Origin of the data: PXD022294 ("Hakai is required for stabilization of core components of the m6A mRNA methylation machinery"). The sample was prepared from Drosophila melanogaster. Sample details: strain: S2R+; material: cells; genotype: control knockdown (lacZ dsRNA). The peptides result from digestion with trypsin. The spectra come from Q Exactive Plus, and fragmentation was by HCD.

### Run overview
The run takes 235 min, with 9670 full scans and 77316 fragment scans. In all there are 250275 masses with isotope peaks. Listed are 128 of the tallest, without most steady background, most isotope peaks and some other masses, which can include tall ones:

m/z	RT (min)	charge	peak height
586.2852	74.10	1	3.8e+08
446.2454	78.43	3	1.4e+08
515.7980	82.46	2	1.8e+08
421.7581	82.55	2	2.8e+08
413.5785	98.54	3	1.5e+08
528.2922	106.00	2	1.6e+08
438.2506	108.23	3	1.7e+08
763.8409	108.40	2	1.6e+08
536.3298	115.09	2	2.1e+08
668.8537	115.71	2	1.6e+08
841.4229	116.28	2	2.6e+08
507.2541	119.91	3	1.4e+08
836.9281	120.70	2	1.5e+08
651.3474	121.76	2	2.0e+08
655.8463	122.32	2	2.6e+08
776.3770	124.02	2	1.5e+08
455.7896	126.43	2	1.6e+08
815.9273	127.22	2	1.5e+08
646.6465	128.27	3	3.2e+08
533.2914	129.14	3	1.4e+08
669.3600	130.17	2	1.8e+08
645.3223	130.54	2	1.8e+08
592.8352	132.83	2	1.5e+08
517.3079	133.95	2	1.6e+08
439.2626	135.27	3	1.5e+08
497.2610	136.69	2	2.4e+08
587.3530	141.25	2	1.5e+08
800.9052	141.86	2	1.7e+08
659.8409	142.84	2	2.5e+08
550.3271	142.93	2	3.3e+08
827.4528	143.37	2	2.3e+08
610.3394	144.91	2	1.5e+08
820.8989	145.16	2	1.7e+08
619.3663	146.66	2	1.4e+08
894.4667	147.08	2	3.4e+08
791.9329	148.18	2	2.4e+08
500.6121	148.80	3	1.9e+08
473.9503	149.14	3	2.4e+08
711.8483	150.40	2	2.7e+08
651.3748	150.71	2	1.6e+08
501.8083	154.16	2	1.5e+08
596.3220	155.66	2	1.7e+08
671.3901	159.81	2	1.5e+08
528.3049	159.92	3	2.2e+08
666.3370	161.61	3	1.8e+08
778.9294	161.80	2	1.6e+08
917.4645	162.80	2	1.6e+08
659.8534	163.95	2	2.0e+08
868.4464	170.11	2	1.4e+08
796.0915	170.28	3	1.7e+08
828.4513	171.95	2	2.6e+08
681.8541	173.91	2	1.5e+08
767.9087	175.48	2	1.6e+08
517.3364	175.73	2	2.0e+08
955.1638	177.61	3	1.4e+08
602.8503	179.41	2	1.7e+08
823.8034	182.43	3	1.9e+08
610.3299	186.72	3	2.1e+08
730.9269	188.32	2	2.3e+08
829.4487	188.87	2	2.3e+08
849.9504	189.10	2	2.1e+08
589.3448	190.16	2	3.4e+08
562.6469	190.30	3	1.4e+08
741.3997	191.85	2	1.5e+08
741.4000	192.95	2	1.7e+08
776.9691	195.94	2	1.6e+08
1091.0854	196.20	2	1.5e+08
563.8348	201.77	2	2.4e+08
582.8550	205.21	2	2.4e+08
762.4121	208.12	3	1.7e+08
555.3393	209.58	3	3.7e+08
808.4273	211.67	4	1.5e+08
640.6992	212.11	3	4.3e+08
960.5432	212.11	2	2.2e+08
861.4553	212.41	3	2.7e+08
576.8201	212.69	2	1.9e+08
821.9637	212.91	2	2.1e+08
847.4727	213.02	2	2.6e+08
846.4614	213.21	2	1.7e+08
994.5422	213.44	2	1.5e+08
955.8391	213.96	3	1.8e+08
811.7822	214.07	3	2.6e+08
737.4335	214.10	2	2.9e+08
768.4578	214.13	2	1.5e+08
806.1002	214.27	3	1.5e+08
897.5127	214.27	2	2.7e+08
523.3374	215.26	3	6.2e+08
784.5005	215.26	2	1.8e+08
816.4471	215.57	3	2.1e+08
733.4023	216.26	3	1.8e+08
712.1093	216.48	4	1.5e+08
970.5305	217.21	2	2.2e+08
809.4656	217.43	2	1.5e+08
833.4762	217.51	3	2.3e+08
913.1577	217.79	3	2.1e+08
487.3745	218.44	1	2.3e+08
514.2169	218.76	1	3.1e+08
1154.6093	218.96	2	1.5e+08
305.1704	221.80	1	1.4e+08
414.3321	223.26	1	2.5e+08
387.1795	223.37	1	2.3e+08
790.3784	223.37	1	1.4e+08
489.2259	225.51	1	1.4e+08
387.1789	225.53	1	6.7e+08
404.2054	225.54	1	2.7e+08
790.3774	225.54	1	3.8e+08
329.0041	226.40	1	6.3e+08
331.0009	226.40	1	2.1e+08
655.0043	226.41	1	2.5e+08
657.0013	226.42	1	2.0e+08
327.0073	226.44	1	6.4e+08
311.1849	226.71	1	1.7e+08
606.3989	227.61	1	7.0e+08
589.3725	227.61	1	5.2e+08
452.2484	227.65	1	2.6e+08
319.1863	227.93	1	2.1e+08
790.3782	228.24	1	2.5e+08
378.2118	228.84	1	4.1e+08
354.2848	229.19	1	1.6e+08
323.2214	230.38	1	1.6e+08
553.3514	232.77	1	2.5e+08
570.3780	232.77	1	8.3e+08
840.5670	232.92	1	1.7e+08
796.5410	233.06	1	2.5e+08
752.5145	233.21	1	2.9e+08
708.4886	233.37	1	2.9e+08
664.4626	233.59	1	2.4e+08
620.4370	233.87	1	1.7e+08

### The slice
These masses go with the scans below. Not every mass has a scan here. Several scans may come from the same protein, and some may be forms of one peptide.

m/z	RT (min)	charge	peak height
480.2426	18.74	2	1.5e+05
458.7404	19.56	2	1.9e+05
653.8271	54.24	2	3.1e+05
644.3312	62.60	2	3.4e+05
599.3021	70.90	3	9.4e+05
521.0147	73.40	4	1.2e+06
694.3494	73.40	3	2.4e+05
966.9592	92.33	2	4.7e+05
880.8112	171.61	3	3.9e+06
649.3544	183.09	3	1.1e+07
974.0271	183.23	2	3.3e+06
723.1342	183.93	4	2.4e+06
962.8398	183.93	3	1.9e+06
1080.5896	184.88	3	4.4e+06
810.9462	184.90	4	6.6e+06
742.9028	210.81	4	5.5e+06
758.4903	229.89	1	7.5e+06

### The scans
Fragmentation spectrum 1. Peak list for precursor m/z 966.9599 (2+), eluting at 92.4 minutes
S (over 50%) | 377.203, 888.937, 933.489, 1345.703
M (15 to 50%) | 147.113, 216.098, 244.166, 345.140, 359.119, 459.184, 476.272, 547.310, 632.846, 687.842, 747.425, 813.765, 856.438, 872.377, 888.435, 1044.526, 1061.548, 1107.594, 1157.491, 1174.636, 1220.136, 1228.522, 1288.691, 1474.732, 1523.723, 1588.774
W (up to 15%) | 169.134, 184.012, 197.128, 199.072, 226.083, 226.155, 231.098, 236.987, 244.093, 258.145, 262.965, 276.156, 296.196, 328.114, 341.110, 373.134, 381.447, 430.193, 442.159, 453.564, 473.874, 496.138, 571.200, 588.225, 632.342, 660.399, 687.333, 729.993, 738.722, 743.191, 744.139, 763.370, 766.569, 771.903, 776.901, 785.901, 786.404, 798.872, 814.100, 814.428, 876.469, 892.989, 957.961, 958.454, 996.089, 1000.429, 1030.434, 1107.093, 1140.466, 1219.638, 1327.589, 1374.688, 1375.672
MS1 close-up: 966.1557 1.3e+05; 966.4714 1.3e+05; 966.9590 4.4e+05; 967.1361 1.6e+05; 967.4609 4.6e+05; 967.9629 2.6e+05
Interpretation: SQENEGNLQGESLAVTEK (firm, 99%)
Assignments: 933.489 y9; 377.203 y3; 1345.703 y13; 216.098 b2; 1061.548 y10; 476.272 y4; 547.310 y5; 1174.636 y11; 147.113 y1; 747.425 y7; 1044.526 y10-NH3; 872.377 b8; 345.140 b3; 1588.774 y15; 1474.732 y14; 1288.691 y12; 459.184 b4; 588.225 b5; 958.454 p-NH3 2+; 226.083 int(EN-H2O); 660.399 y6; 276.156 y2; 876.469 y8; 957.961 p-H2O 2+; 571.200 b5-NH3; 1000.429 b9; 199.072 b2-NH3; 258.145 y2-H2O; 328.114 b3-NH3; 442.159 b4-NH3; 373.134 int(ENE); 231.098 int(TE); 244.093 int(EN)

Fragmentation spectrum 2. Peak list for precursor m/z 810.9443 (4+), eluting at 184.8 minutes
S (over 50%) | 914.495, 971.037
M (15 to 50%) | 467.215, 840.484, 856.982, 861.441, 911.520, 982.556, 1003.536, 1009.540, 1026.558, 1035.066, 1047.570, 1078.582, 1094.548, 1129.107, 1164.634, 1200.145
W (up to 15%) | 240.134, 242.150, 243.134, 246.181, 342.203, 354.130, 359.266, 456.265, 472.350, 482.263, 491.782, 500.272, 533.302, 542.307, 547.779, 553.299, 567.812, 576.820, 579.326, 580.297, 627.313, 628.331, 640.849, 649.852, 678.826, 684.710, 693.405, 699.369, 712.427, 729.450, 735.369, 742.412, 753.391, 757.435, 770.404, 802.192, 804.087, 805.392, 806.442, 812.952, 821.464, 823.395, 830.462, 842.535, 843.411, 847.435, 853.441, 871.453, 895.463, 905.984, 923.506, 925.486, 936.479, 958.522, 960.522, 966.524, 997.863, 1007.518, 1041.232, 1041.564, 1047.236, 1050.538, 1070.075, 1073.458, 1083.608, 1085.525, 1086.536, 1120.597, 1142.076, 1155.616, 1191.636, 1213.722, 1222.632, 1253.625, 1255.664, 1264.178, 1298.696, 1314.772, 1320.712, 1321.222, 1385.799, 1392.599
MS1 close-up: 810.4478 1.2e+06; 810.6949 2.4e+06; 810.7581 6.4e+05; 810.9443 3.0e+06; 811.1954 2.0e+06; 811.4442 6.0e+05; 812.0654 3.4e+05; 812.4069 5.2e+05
Interpretation: VLEEKLQAATSQLDAQQATNKELQELLVK isolated at M+2 (firm, 99%)
Assignments: 914.495 y16 2+; 971.037 y17 2+; 1078.582 y19 2+; 1009.540 y27 3+; 1129.107 y20 2+; 1035.066 y18 2+; 856.982 y15 2+; 982.556 b9; 1047.570 y28 3+ iso1; 1026.558 y18-NH3 2+; 1200.145 y22 2+; 911.520 b8; 1164.634 y21 2+; 840.484 b7; 757.435 y13 2+; 966.524 y26 3+; 246.181 y2; 1047.236 y28 3+; 729.450 y6; 500.272 int(LEEK); 812.952 y14-NH3 2+; 905.984 y16-NH3 2+; 1314.772 y11; 1321.222 y24 2+ iso1; 542.307 b10 2+; 243.134 int(LE); 359.266 y3; 821.464 y14 2+; 1264.178 y23 2+; 1385.799 y12; 242.150 int(LQ); 472.350 y4; 1120.597 y20-NH3 2+; 1083.608 b10; 1213.722 y10; 1070.075 y19-NH3 2+; 1255.664 b23 2+; 712.427 b6; 456.265 b8 2+; 923.506 y25 3+; 576.820 b11-H2O 2+; 693.405 y12 2+; 640.849 b12-H2O 2+; 342.203 b3; 649.852 b12 2+; 1155.616 y21-H2O 2+; 491.782 b9 2+; 1298.696 b12; 1191.636 y22-NH3 2+; 533.302 b10-H2O 2+; 1320.712 y24 2+; 842.535 y7

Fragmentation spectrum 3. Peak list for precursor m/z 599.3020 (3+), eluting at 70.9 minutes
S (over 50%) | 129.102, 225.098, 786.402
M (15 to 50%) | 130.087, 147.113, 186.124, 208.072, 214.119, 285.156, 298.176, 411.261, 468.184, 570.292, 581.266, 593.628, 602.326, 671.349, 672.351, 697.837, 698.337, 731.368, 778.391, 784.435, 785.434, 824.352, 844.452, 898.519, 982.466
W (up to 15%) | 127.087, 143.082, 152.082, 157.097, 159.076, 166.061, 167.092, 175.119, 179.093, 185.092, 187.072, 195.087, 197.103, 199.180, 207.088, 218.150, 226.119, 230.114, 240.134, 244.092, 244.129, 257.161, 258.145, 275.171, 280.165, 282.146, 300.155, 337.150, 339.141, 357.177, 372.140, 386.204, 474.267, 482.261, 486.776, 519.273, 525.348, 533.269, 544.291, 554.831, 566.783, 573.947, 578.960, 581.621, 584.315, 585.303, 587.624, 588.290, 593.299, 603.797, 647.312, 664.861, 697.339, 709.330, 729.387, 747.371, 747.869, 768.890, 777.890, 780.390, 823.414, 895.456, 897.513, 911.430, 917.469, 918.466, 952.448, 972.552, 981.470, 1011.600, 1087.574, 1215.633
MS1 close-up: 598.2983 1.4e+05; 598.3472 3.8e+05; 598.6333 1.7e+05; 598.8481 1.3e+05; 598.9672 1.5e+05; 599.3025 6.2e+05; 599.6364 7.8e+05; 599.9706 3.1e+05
Interpretation: SHNEIQDKLEQAQQK (firm, 99%)
Assignments: 225.098 b2; 786.402 y13 2+; 129.102 y1-H2O; 731.368 y6; 570.292 y14 3+; 147.113 y1; 844.452 y7; 593.628 p-NH3 3+; 468.184 b4; 581.266 b5; 130.087 y1-NH3; 824.352 b7; 778.391 y13-NH3 2+ iso1; 602.326 y5; 593.299 p-H2O 3+; 709.330 b6; 197.103 a2; 777.890 y13-NH3 2+; 729.387 y12 2+; 533.269 b9 2+; 275.171 y2; 486.776 y8 2+; 664.861 y11 2+; 474.267 y4; 257.161 y2-H2O; 258.145 y2-NH3; 244.092 int(NE); 244.129 int(DK); 339.141 b3; 1087.574 y9; 972.552 y8; 357.177 int(NEI); 697.339 b12 2+; 544.291 y9 2+; 207.088 b2-H2O; 952.448 b8; 1215.633 y10; 386.204 y3-NH3; 585.303 y5-NH3

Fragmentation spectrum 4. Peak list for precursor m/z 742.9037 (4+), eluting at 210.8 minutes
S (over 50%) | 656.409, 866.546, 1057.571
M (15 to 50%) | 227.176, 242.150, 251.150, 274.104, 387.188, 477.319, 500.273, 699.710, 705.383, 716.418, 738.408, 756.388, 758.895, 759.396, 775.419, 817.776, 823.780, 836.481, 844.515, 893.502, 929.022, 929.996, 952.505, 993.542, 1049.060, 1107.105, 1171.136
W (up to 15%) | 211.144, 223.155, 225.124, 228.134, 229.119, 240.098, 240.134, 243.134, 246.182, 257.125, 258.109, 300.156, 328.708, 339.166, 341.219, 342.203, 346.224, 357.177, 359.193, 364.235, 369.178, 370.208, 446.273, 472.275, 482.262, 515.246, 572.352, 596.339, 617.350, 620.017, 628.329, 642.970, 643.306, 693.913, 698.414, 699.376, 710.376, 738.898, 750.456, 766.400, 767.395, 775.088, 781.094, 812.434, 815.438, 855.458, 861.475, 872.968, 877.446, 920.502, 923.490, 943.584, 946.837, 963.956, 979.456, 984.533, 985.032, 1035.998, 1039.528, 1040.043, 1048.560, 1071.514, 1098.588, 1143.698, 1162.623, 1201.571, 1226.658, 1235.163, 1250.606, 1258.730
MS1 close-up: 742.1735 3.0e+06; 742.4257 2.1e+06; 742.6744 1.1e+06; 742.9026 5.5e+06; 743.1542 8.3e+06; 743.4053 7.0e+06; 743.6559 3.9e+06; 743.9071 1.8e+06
Interpretation: LSGELQQVQEANGDIKDSLVKVEELVK (firm, 99%)
Assignments: 1057.571 y19 2+; 993.542 y18 2+; 929.022 y17 2+; 1107.105 y20 2+; 1049.060 y19-NH3 2+; 893.502 y16 2+; 387.188 b4; 242.150 int(LQ); 1171.136 y21 2+; 274.104 int(SGE); 836.481 y15 2+; 823.780 y22 3+; 738.408 y20 3+; 952.505 y26 3+; 844.515 y7; 716.418 y6; 756.388 b7; 705.383 y19 3+; 500.273 b5; 861.475 y23 3+; 228.134 int(QV); 1162.623 y21-NH3 2+; 855.458 b8; 985.032 y18-NH3 2+; 750.456 y13 2+; 1235.163 y22 2+; 923.490 y25 3+; 300.156 int(GEL); 359.193 a4; 572.352 y10 2+; 781.094 y21 3+; 240.134 b3-H2O; 229.119 int(DI); 984.533 y18-H2O 2+; 920.502 y17-NH3 2+; 693.913 y12 2+; 628.329 b6; 225.124 int(EL-H2O); 258.109 int(QE); 243.134 int(EL); 943.584 y8; 472.275 a5; 339.166 int(VQE-H2O); 1258.730 y11; 240.098 int(QE-H2O); 617.350 y5; 369.178 b4-H2O; 257.125 int(QQ); 1226.658 y22-NH3 2+; 1143.698 y10; 698.414 y6-H2O; 370.208 int(LQQ); 482.262 b5-H2O; 246.182 y2; 1048.560 y19-H2O 2+; 1098.588 y20-NH3 2+; 357.177 int(VQE); 342.203 int(ELV)

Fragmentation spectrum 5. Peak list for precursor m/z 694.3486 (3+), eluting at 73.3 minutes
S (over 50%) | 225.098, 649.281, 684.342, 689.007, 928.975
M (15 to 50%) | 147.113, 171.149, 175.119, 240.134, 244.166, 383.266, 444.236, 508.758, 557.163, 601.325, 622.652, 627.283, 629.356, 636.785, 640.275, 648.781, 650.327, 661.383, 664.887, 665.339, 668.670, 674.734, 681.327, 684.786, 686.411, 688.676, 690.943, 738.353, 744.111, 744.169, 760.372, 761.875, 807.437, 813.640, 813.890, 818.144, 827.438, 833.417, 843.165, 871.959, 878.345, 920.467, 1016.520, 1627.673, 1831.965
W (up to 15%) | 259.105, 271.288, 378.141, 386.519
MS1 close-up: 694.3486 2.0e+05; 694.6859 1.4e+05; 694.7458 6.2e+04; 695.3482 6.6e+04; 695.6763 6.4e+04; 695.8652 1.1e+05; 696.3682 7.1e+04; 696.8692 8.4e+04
Compared with scan 3, this peptide measures about 285.14 Da heavier. Recurring here: that scan's b2. Moved by the same mass, divided by the ion's charge: scan 3's y6 to 1016.520 (y8 here), y8 2+ to 629.356 (y10 2+ here), y11 2+ to 807.437 (y13 2+ here), y12 2+ to 871.959 (y14 2+ here), y13 2+ to 928.975 (y15 2+ here).
Interpretation: SHNEIQDKLEQAQQKER (good, 90%)
Assignments: 225.098 b2; 928.975 y15 2+; 689.007 p-NH3 3+ iso1; 688.676 p-NH3 3+; 807.437 y13 2+; 665.339 y16 3+; 175.119 y1; 920.467 y15-NH3 2+; 871.959 y14 2+; 1016.520 y8; 444.236 y7 2+; 629.356 y10 2+; 508.758 y8 2+

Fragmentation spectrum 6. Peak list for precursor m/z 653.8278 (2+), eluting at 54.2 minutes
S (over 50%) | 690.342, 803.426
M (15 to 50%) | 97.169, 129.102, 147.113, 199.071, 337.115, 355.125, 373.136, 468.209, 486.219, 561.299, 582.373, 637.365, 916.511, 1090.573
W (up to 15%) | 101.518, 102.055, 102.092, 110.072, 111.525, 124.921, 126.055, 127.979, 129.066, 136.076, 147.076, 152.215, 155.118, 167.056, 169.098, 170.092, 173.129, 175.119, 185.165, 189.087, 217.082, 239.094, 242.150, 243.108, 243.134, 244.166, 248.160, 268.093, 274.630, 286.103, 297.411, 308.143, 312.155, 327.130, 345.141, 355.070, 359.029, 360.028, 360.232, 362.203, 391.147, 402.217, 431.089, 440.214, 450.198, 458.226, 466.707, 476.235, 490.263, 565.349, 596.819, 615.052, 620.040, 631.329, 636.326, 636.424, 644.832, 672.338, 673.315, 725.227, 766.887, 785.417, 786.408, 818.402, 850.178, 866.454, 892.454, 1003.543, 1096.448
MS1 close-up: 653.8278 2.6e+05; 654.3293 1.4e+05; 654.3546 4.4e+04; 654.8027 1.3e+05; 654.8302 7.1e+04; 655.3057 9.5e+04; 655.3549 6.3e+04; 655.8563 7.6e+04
Interpretation: ESSSIIEAQNTK (firm, 99%)
Assignments: 803.426 y7; 690.342 y6; 561.299 y5; 129.102 y1-H2O; 916.511 y8; 373.136 b4-H2O; 486.219 b5-H2O; 1090.573 y10; 199.071 b2-H2O; 147.113 y1; 1003.543 y9; 217.082 b2; 286.103 b3-H2O; 362.203 y3; 490.263 y4; 189.087 a2; 243.134 int(IE); 102.055 a1; 672.338 y6-H2O; 673.315 y6-NH3; 391.147 b4; 243.108 int(QN); 785.417 y7-H2O; 248.160 y2; 402.217 y7 2+

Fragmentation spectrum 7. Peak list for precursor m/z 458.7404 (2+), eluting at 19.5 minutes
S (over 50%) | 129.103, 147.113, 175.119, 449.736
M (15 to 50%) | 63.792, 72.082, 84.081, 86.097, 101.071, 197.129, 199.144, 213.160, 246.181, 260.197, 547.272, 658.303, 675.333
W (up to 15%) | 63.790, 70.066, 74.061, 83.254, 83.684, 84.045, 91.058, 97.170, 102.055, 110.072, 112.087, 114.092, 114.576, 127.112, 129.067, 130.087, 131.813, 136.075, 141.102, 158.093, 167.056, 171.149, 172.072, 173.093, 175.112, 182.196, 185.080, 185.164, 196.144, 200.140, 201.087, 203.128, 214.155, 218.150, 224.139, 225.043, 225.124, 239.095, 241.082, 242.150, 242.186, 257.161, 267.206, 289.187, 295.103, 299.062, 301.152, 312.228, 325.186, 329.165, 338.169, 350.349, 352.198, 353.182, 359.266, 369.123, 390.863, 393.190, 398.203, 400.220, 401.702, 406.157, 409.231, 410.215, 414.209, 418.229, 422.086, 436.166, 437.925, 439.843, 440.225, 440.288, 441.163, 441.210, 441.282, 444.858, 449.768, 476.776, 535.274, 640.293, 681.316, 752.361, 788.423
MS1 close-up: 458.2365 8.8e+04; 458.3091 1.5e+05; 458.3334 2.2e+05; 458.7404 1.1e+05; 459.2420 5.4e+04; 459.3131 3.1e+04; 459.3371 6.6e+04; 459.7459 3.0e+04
Interpretation: QLQEEAAK (firm, 99%)
Assignments: 449.736 p-H2O 2+; 147.113 y1; 129.103 y1-H2O; 86.097 imm. L/I; 84.081 imm. K-NH3; 101.071 a1; 675.333 y6; 547.272 y5; 658.303 y6-NH3; 329.165 y6-H2O 2+; 214.155 a2; 218.150 y2; 289.187 y3; 418.229 y4; 84.045 imm. E-H2O; 130.087 y1-NH3; 225.124 b2-NH3; 353.182 b3-NH3; 242.150 b2; 338.169 y6 2+; 200.140 y2-H2O; 752.361 b7-H2O; 224.139 b2-H2O; 681.316 b6-H2O; 102.055 imm. E; 352.198 b3-H2O; 400.220 y4-H2O

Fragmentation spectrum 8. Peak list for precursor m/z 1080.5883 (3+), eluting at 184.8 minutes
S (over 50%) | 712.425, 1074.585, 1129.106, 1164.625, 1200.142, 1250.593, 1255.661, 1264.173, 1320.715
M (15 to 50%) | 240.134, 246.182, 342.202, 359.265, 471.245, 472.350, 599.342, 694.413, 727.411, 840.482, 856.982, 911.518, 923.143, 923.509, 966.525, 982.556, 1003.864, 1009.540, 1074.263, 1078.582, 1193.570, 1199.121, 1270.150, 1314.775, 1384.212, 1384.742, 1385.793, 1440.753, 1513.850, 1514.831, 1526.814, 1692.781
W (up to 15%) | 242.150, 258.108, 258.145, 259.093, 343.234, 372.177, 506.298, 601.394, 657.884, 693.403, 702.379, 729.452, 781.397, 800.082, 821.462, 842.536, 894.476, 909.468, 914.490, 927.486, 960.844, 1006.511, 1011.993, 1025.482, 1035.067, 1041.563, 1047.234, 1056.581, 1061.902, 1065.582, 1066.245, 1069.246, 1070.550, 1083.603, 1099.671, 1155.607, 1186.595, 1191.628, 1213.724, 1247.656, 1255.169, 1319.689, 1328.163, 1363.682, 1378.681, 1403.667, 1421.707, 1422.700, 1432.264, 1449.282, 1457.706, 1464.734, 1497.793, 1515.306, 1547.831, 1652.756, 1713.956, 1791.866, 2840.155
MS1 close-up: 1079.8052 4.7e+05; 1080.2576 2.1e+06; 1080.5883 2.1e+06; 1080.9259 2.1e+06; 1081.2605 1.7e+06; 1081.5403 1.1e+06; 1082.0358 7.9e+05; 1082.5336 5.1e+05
Interpretation: VLEEKLQAATSQLDAQQATNKELQELLVK isolated at M+1 (firm, 99%)
Assignments: 1320.715 y24 2+; 1264.173 y23 2+; 1200.142 y22 2+; 712.425 b6; 1074.585 p-NH3 3+; 1164.625 y21 2+; 1255.661 b23 2+; 1129.106 y20 2+; 911.518 b8; 856.982 y15 2+; 840.482 b7; 982.556 b9; 1078.582 y19 2+; 471.245 b4; 599.342 b5; 966.525 y26 3+; 1385.793 y12; 246.182 y2; 1009.540 y27 3+; 1314.775 y11; 1440.753 b26 2+; 240.134 int(EK-H2O); 1074.263 p-H2O 3+; 1513.850 y13; 359.265 y3; 1199.121 b22 2+; 1526.814 b14; 342.202 b3; 472.350 y4; 1384.212 b25 2+; 694.413 b6-H2O; 1083.603 b10; 258.145 int(EK); 914.490 y16 2+; 1047.234 y28 3+; 259.093 int(EE); 242.150 int(LQ); 842.536 y7; 729.452 y6; 1449.282 y26 2+; 1255.169 y23-H2O 2+; 927.486 b17 2+; 1213.724 y10; 1099.671 y9; 1319.689 b24 2+; 258.108 int(QE); 1035.067 y18 2+; 1070.550 b20 2+; 657.884 y11 2+; 821.462 y14 2+; 1191.628 y22-NH3 2+; 601.394 y5; 372.177 int(LEE); 693.403 y12 2+

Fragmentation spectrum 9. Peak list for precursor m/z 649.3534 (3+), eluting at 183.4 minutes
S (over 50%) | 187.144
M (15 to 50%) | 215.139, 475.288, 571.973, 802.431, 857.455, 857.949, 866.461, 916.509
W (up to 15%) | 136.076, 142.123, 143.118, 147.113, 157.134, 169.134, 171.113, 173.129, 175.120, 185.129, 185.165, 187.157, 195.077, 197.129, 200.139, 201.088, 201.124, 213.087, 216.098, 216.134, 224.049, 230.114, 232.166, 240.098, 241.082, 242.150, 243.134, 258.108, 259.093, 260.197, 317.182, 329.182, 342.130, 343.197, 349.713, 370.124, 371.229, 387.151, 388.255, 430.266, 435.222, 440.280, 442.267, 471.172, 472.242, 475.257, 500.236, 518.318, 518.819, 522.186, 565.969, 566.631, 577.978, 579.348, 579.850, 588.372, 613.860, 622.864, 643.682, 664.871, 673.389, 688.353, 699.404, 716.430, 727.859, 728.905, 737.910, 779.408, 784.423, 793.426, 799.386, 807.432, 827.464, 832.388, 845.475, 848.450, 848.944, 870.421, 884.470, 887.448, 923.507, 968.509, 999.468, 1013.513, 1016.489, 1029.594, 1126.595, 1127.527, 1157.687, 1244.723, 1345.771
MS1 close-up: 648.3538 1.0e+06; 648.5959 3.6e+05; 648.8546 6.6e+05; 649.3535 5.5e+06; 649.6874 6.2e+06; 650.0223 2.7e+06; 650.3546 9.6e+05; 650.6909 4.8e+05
Interpretation: TLQEETSKLAEQLSQLK (firm, 99%)
Assignments: 187.144 a2; 857.949 y15-NH3 2+; 866.461 y15 2+; 802.431 y14 2+; 215.139 b2; 916.509 y8; 475.288 y4; 857.455 y15-H2O 2+; 1029.594 y9; 673.389 y12 2+; 737.910 y13 2+; 845.475 y7; 588.372 y5; 716.430 y6; 147.113 y1; 258.108 int(QE); 260.197 y2; 728.905 y13-H2O 2+; 343.197 b3; 216.134 int(SK); 793.426 y14-H2O 2+; 1013.513 b9-NH3; 241.082 int(EE-H2O); 622.864 y11 2+; 242.150 int(LQ); 699.404 y6-NH3; 388.255 y3; 1157.687 y10; 201.124 int(LS); 387.151 int(QEE); 579.850 y10 2+ iso1; 197.129 b2-H2O; 1244.723 y11; 579.348 y10 2+; 216.098 int(SQ); 157.134 int(LA-CO); 240.098 int(QE-H2O); 317.182 int(TSK); 329.182 int(QLS); 472.242 b4; 349.713 y6-H2O 2+; 371.229 y3-NH3; 643.682 p-NH3 3+; 430.266 int(TSKL); 1345.771 y12; 201.088 int(AE); 442.267 int(KLAE); 577.978 y15 3+; 185.129 int(LA); 613.860 y11-H2O 2+; 259.093 int(EE); 230.114 int(QE-CO); 664.871 y12-NH3 2+; 827.464 y7-H2O; 173.129 int(LS-CO); 500.236 int(LQEE)

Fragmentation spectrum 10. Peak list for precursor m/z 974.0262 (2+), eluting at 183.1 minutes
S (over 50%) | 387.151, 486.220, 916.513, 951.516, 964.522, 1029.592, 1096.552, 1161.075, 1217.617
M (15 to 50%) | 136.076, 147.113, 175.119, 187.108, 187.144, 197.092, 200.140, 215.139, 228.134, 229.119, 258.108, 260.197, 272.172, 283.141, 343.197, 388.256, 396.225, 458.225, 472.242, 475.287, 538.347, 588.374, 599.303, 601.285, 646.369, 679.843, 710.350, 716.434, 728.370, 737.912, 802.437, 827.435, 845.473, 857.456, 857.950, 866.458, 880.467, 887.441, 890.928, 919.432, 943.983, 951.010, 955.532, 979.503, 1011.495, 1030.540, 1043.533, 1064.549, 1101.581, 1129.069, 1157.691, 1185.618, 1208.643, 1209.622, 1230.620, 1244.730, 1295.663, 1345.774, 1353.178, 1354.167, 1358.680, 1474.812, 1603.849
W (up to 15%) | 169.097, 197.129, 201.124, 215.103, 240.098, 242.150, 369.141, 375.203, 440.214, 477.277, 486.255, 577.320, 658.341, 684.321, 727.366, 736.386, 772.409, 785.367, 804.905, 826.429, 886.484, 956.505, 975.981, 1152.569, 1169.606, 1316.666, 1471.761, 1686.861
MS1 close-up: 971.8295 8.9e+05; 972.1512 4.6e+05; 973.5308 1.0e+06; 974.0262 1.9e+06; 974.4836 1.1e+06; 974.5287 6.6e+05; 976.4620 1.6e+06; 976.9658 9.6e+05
Interpretation: TLQEETSKLAEQLSQLK isolated at M+1 (firm, 99%)
Assignments: 387.151 int(QEE); 1029.592 y9; 916.513 y8; 964.522 p-H2O 2+; 866.458 y15 2+; 1345.774 y12; 475.287 y4; 458.225 int(EQLS); 260.197 y2; 857.950 y15-NH3 2+; 147.113 y1; 1244.730 y11; 1474.812 y13; 716.434 y6; 343.197 b3; 187.144 a2; 845.473 y7; 1603.849 y14; 802.437 y14 2+; 1101.581 b10; 588.374 y5; 679.843 b12 2+; 215.139 b2; 1230.620 b11; 472.242 b4; 1030.540 b9; 1157.691 y10; 737.912 y13 2+; 601.285 b5; 388.256 y3; 857.456 y15-H2O 2+; 1358.680 b12; 736.386 b13 2+; 369.141 int(QEE-H2O); 1686.861 b15; 684.321 b6-H2O; 1471.761 b13; 197.129 b2-H2O

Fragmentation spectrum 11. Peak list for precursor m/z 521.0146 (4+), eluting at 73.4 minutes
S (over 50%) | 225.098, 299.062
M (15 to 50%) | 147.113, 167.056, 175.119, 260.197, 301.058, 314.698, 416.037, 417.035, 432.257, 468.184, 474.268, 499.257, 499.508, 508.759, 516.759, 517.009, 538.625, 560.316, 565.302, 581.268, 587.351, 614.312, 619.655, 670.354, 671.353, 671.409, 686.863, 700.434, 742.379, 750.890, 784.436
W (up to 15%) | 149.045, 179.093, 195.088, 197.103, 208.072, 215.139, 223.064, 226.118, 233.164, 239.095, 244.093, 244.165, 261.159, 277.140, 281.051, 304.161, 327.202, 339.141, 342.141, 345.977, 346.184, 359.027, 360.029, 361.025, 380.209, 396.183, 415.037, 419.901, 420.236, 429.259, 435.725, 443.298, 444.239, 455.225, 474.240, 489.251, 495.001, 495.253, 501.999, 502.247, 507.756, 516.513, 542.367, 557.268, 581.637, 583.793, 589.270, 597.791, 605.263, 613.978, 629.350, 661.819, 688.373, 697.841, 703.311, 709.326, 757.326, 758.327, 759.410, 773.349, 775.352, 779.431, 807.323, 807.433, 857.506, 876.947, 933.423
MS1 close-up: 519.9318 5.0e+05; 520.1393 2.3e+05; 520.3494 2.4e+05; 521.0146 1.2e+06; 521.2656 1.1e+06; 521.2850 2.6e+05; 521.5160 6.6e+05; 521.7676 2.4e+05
Same neutral mass as scan 5, at another charge and at about the same time. The peaks in common include that scan's b2, y1, y7 2+, y8 2+, y10 2+ and y13 2+.
Interpretation: SHNEIQDKLEQAQQKER (firm, 99%)
Assignments: 225.098 b2; 619.655 y15 3+; 499.257 y16 4+; 565.302 y9 2+; 671.353 y5-NH3; 516.759 p-NH3 4+; 686.863 y11 2+; 468.184 b4; 560.316 y4; 499.508 y16 4+ iso1; 175.119 y1; 432.257 y3; 750.890 y12 2+; 517.009 p-NH3 4+ iso1; 581.268 b5; 538.625 y13 3+; 742.379 y6-NH3; 508.759 y8 2+; 197.103 a2; 688.373 y5; 807.433 y13 2+; 661.819 b11 2+; 304.161 y2; 380.209 y6 2+; 629.350 y10 2+; 516.513 p-H2O 4+; 759.410 y6; 709.326 b6; 444.239 y7 2+; 597.791 b10 2+; 581.637 y14 3+; 339.141 b3; 419.901 y10 3+; 807.323 b7-NH3; 435.725 y7-NH3 2+

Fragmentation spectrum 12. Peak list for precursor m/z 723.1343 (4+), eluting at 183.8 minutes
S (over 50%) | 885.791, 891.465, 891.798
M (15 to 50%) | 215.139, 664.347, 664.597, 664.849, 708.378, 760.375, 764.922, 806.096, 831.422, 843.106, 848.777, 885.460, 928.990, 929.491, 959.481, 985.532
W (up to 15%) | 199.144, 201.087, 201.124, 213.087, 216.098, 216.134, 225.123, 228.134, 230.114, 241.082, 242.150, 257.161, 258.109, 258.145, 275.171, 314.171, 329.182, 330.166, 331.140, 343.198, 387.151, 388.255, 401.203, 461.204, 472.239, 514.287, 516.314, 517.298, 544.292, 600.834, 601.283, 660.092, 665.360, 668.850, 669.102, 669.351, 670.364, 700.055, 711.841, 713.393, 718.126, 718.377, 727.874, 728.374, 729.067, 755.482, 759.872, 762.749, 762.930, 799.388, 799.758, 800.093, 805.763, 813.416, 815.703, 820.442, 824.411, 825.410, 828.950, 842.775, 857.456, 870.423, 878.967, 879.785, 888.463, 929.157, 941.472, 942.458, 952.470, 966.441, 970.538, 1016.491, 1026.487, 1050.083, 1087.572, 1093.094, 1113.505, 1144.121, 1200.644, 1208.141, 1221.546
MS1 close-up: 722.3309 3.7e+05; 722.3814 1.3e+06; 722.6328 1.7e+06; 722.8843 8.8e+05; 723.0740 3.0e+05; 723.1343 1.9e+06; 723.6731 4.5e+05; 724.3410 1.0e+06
Interpretation: TLQEETSKLAEQLSQLKQANEELQK isolated at M+3 (firm, 99%)
Assignments: 891.798 y23 3+ iso1; 891.465 y23 3+; 848.777 y22 3+; 215.139 b2; 708.378 y12 2+; 806.096 y21 3+ iso1; 929.491 y24 3+ iso1; 764.922 y13 2+; 959.481 y8; 928.990 y16 2+; 831.422 y7; 985.532 y17 2+; 728.374 b13-NH3 2+ iso1; 1087.572 y9; 828.950 y14 2+; 762.749 y20 3+; 805.763 y21 3+; 275.171 y2; 343.198 b3; 718.126 p-NH3 4+; 669.102 y23 4+ iso1; 718.377 p-NH3 4+ iso1; 258.145 y2-NH3; 388.255 y3; 820.442 y14-NH3 2+; 600.834 y10 2+; 729.067 y19 3+; 727.874 b13-NH3 2+; 544.292 y9 2+; 942.458 y8-NH3; 669.351 y23 4+ iso2; 517.298 y4; 929.157 y24 3+; 700.055 y18 3+; 387.151 int(QEE); 941.472 y8-H2O; 1093.094 y19 2+; 329.182 int(QLS); 472.239 b4; 257.161 y2-H2O; 668.850 y23 4+; 314.171 int(LAE); 601.283 b5; 813.416 y7-H2O; 1208.141 y21 2+

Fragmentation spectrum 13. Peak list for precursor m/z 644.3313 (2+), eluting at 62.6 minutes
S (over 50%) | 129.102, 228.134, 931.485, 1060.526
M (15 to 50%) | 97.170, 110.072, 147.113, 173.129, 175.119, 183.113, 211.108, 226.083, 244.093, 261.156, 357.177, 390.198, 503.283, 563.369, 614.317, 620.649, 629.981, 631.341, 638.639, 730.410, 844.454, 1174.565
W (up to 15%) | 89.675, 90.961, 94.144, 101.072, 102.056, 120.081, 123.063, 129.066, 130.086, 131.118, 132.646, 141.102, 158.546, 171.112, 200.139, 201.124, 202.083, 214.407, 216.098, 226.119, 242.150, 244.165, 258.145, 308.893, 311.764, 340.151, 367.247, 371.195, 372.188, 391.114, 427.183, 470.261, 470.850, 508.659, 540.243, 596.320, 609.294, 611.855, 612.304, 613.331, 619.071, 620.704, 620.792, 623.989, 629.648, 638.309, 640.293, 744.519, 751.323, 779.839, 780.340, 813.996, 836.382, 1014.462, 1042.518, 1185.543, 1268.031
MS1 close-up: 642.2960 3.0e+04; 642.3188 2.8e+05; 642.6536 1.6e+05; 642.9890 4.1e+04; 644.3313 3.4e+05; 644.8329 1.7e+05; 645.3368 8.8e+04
Interpretation: LNESNVQLENK (firm, 99%)
Assignments: 228.134 b2; 931.485 y8; 1060.526 y9; 129.102 y1-H2O; 261.156 y2; 503.283 y4; 730.410 y6; 844.454 y7; 631.341 y5; 147.113 y1; 211.108 b2-NH3; 390.198 y3; 357.177 b3; 614.317 y5-NH3; 1174.565 y10; 244.093 int(NE); 226.083 int(NE-H2O); 372.188 y3-H2O; 640.293 b6-NH3; 613.331 y5-H2O; 340.151 b3-NH3; 102.056 imm. E; 1042.518 y9-H2O; 200.139 a2; 101.072 imm. Q; 216.098 int(NE-CO); 130.086 y1-NH3; 470.261 int(VQLE); 202.083 int(SN); 242.150 int(QL); 540.243 b5-H2O; 427.183 b4-NH3; 371.195 int(QLE)

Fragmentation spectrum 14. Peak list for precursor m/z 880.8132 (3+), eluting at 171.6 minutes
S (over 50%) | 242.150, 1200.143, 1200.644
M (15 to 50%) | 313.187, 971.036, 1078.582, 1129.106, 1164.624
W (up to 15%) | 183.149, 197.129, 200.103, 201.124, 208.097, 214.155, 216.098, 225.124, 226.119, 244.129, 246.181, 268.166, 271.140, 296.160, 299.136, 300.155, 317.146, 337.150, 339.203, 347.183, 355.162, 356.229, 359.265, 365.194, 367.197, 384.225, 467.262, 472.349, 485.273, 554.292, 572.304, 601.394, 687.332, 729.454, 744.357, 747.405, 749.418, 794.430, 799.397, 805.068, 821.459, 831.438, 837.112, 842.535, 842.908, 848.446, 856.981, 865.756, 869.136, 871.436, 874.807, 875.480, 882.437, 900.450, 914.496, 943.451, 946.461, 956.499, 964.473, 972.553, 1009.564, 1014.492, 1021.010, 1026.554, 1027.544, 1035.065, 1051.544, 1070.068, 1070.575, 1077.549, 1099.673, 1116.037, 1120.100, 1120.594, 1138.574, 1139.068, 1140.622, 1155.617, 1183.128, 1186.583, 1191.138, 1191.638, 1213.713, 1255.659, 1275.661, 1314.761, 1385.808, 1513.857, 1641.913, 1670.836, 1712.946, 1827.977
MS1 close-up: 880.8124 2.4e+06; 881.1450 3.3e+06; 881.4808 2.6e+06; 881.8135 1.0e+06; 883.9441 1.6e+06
Interpretation: LQAATSQLDAQQATNKELQELLVK (firm, 99%)
Assignments: 1200.644 y22 2+ iso1; 1200.143 y22 2+; 242.150 b2; 1129.106 y20 2+; 313.187 b3; 1164.624 y21 2+; 1078.582 y19 2+; 971.036 y17 2+; 225.124 b2-NH3; 1191.638 y22-NH3 2+; 914.496 y16 2+; 1035.065 y18 2+; 856.981 y15 2+; 384.225 b4; 1191.138 y22-H2O 2+; 246.181 y2; 359.265 y3; 472.349 y4; 1026.554 y18-NH3 2+; 1513.857 y13; 1385.808 y12; 1120.594 y20-NH3 2+; 1314.761 y11; 200.103 int(QA); 214.155 a2; 1255.659 y23-NH3 2+; 1827.977 y16; 601.394 y5; 1155.617 y21-H2O 2+; 1070.575 y19-NH3 2+ iso1; 1712.946 y15; 271.140 int(QAA); 842.535 y7; 729.454 y6; 367.197 b4-NH3; 299.136 int(TSQ-H2O); 1213.713 y10; 296.160 b3-NH3; 821.459 y14 2+; 356.229 a4; 1641.913 y14; 485.273 b5; 300.155 int(LDA); 226.119 int(AAT-H2O); 216.098 int(SQ); 554.292 b6-H2O; 1070.068 y19-NH3 2+; 244.129 int(AAT); 572.304 b6; 874.807 p-H2O 3+; 956.499 b18 2+; 1099.673 y9; 1120.100 y20-H2O 2+; 317.146 int(TSQ); 467.262 b5-H2O

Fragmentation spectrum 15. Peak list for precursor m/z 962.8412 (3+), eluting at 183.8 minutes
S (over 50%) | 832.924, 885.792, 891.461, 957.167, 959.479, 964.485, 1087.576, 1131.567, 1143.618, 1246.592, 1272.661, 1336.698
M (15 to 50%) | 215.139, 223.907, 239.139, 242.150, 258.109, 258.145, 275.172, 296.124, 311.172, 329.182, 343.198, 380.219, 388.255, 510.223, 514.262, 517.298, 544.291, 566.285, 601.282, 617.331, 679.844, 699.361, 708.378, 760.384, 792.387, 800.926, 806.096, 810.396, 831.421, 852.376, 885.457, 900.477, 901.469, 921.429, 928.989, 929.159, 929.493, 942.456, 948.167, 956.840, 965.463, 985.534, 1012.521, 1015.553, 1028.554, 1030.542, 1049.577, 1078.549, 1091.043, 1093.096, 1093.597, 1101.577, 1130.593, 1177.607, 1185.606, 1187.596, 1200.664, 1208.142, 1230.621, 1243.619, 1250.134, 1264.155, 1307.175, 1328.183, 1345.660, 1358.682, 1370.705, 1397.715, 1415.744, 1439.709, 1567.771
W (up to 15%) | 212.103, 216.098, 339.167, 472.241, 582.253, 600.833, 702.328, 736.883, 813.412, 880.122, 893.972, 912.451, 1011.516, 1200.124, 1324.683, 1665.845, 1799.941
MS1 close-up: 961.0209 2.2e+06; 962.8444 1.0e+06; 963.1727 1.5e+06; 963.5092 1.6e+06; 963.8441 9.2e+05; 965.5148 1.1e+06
Relative to scan 9, the neutral mass is about 940.46 Da heavier. The peaks in common include scan 9's b2, b3 and b4. Moved by the same mass, divided by the ion's charge: that scan's y1 to 1087.576 (y9 here), y2 to 1200.664 (y10 here), y4 to 1415.744 (y12 here), y10 2+ to 1049.577 (y18 2+ here), y11 2+ to 1093.096 (y19 2+ here).
Interpretation: TLQEETSKLAEQLSQLKQANEELQK (firm, 99%)
Assignments: 957.167 p-NH3 3+; 891.461 b16-H2O 2+; 1143.618 y20 2+; 959.479 y8; 1087.576 y9; 1336.698 y23 2+; 1272.661 y22 2+; 215.139 b2; 831.421 y7; 929.493 y24 3+ iso1; 1093.597 y19 2+ iso1; 1208.142 y21 2+; 258.145 y2-NH3; 708.378 y12 2+; 956.840 p-H2O 3+; 275.172 y2; 388.255 y3; 928.989 y16 2+; 985.534 y17 2+; 1230.621 b11; 1200.664 y10; 900.477 b16 2+; 679.844 b12 2+; 1415.744 y12; 942.456 y8-NH3; 1250.134 b22 2+; 311.172 int(QLS-H2O); 1328.183 y23-NH3 2+; 242.150 int(LQ); 1030.542 b9; 1093.096 y19 2+; 1370.705 b24 2+; 517.298 y4; 1101.577 b10; 1264.155 y22-NH3 2+; 544.291 y9 2+; 343.198 b3; 1049.577 y18 2+; 760.384 y6; 329.182 int(QLS); 1185.606 b21 2+; 929.159 y24 3+; 1358.682 b12; 601.282 b5; 1028.554 b18 2+; 472.241 b4; 216.098 int(SQ); 600.833 y10 2+; 1799.941 b16; 813.412 y7-H2O; 702.328 b6
Further peaks fit a co-eluting peptide: EAGVQDFVLLDQVSM[+15.9949]EK, 2+, precursor 962.47. Ions: 258.109 b3; 510.223 y4; 852.376 y7; 965.463 y8; 1078.549 y9; 1177.607 y10; 1187.596 b11; 1324.683 y11; 1439.709 y12; 1567.771 y13

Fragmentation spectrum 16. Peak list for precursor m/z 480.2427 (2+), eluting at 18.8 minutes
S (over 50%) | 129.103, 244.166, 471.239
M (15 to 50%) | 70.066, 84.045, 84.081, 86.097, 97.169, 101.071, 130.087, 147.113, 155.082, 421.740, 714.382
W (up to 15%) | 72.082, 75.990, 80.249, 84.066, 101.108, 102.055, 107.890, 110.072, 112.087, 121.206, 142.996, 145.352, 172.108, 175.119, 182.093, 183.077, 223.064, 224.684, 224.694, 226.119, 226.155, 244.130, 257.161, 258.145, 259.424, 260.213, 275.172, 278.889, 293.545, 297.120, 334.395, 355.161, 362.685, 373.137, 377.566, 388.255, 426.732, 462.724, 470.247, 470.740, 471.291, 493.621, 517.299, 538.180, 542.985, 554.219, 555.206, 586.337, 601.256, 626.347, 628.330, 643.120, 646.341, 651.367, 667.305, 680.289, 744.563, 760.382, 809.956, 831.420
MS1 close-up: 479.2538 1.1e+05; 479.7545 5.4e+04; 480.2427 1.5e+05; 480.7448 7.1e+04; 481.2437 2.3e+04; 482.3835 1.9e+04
Against scan 15, the neutral mass is about 1927.03 Da lighter. Recurring here: scan 15's y2, y3, y4, y6 and y7.
Interpretation: QANEELQK (firm, 99%)
Assignments: 471.239 p-H2O 2+; 129.103 y1-H2O; 147.113 y1; 84.081 imm. K-NH3; 86.097 imm. L/I; 101.071 a1; 130.087 y1-NH3; 84.045 imm. E-H2O; 760.382 y6; 275.172 y2; 517.299 y4; 646.341 y5; 297.120 b3-NH3; 172.108 a2; 388.255 y3; 831.420 y7; 554.219 b5-H2O; 667.305 b6-H2O; 628.330 y5-H2O; 183.077 b2-NH3; 257.161 y2-H2O; 101.108 imm. K; 258.145 y2-NH3; 182.093 b2-H2O; 102.055 imm. E; 373.137 int(NEE); 555.206 b5-NH3

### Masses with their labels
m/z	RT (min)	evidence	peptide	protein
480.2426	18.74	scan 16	QANEELQK	CLIP-190
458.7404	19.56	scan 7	QLQEEAAK	CLIP-190
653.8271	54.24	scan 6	ESSSIIEAQNTK	CLIP-190
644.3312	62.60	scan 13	LNESNVQLENK	CLIP-190
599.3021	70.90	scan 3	SHNEIQDKLEQAQQK	CLIP-190
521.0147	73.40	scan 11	SHNEIQDKLEQAQQKER	CLIP-190
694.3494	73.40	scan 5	SHNEIQDKLEQAQQKER	CLIP-190
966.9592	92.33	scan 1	SQENEGNLQGESLAVTEK	CLIP-190
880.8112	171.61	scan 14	LQAATSQLDAQQATNKELQELLVK	CLIP-190
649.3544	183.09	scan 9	TLQEETSKLAEQLSQLK	CLIP-190
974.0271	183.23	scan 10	TLQEETSKLAEQLSQLK isolated at M+1	CLIP-190
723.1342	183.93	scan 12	TLQEETSKLAEQLSQLKQANEELQK isolated at M+3	CLIP-190
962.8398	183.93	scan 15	TLQEETSKLAEQLSQLKQANEELQK	CLIP-190
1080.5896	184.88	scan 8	VLEEKLQAATSQLDAQQATNKELQELLVK isolated at M+1	CLIP-190
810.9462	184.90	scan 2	VLEEKLQAATSQLDAQQATNKELQELLVK isolated at M+2	CLIP-190
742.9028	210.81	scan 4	LSGELQQVQEANGDIKDSLVKVEELVK	CLIP-190
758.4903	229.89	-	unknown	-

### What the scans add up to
- Scans 1, 2, 3, 4, 5, 6, 7, 8, 9, 10, 11, 12, 13, 14, 15 and 16: 12 peptides of Restin homolog (CLIP-190, Q9VJE5). These scans cover residues 1249-1271, 1291-1372 and 1414-1455 of its 1690 residues.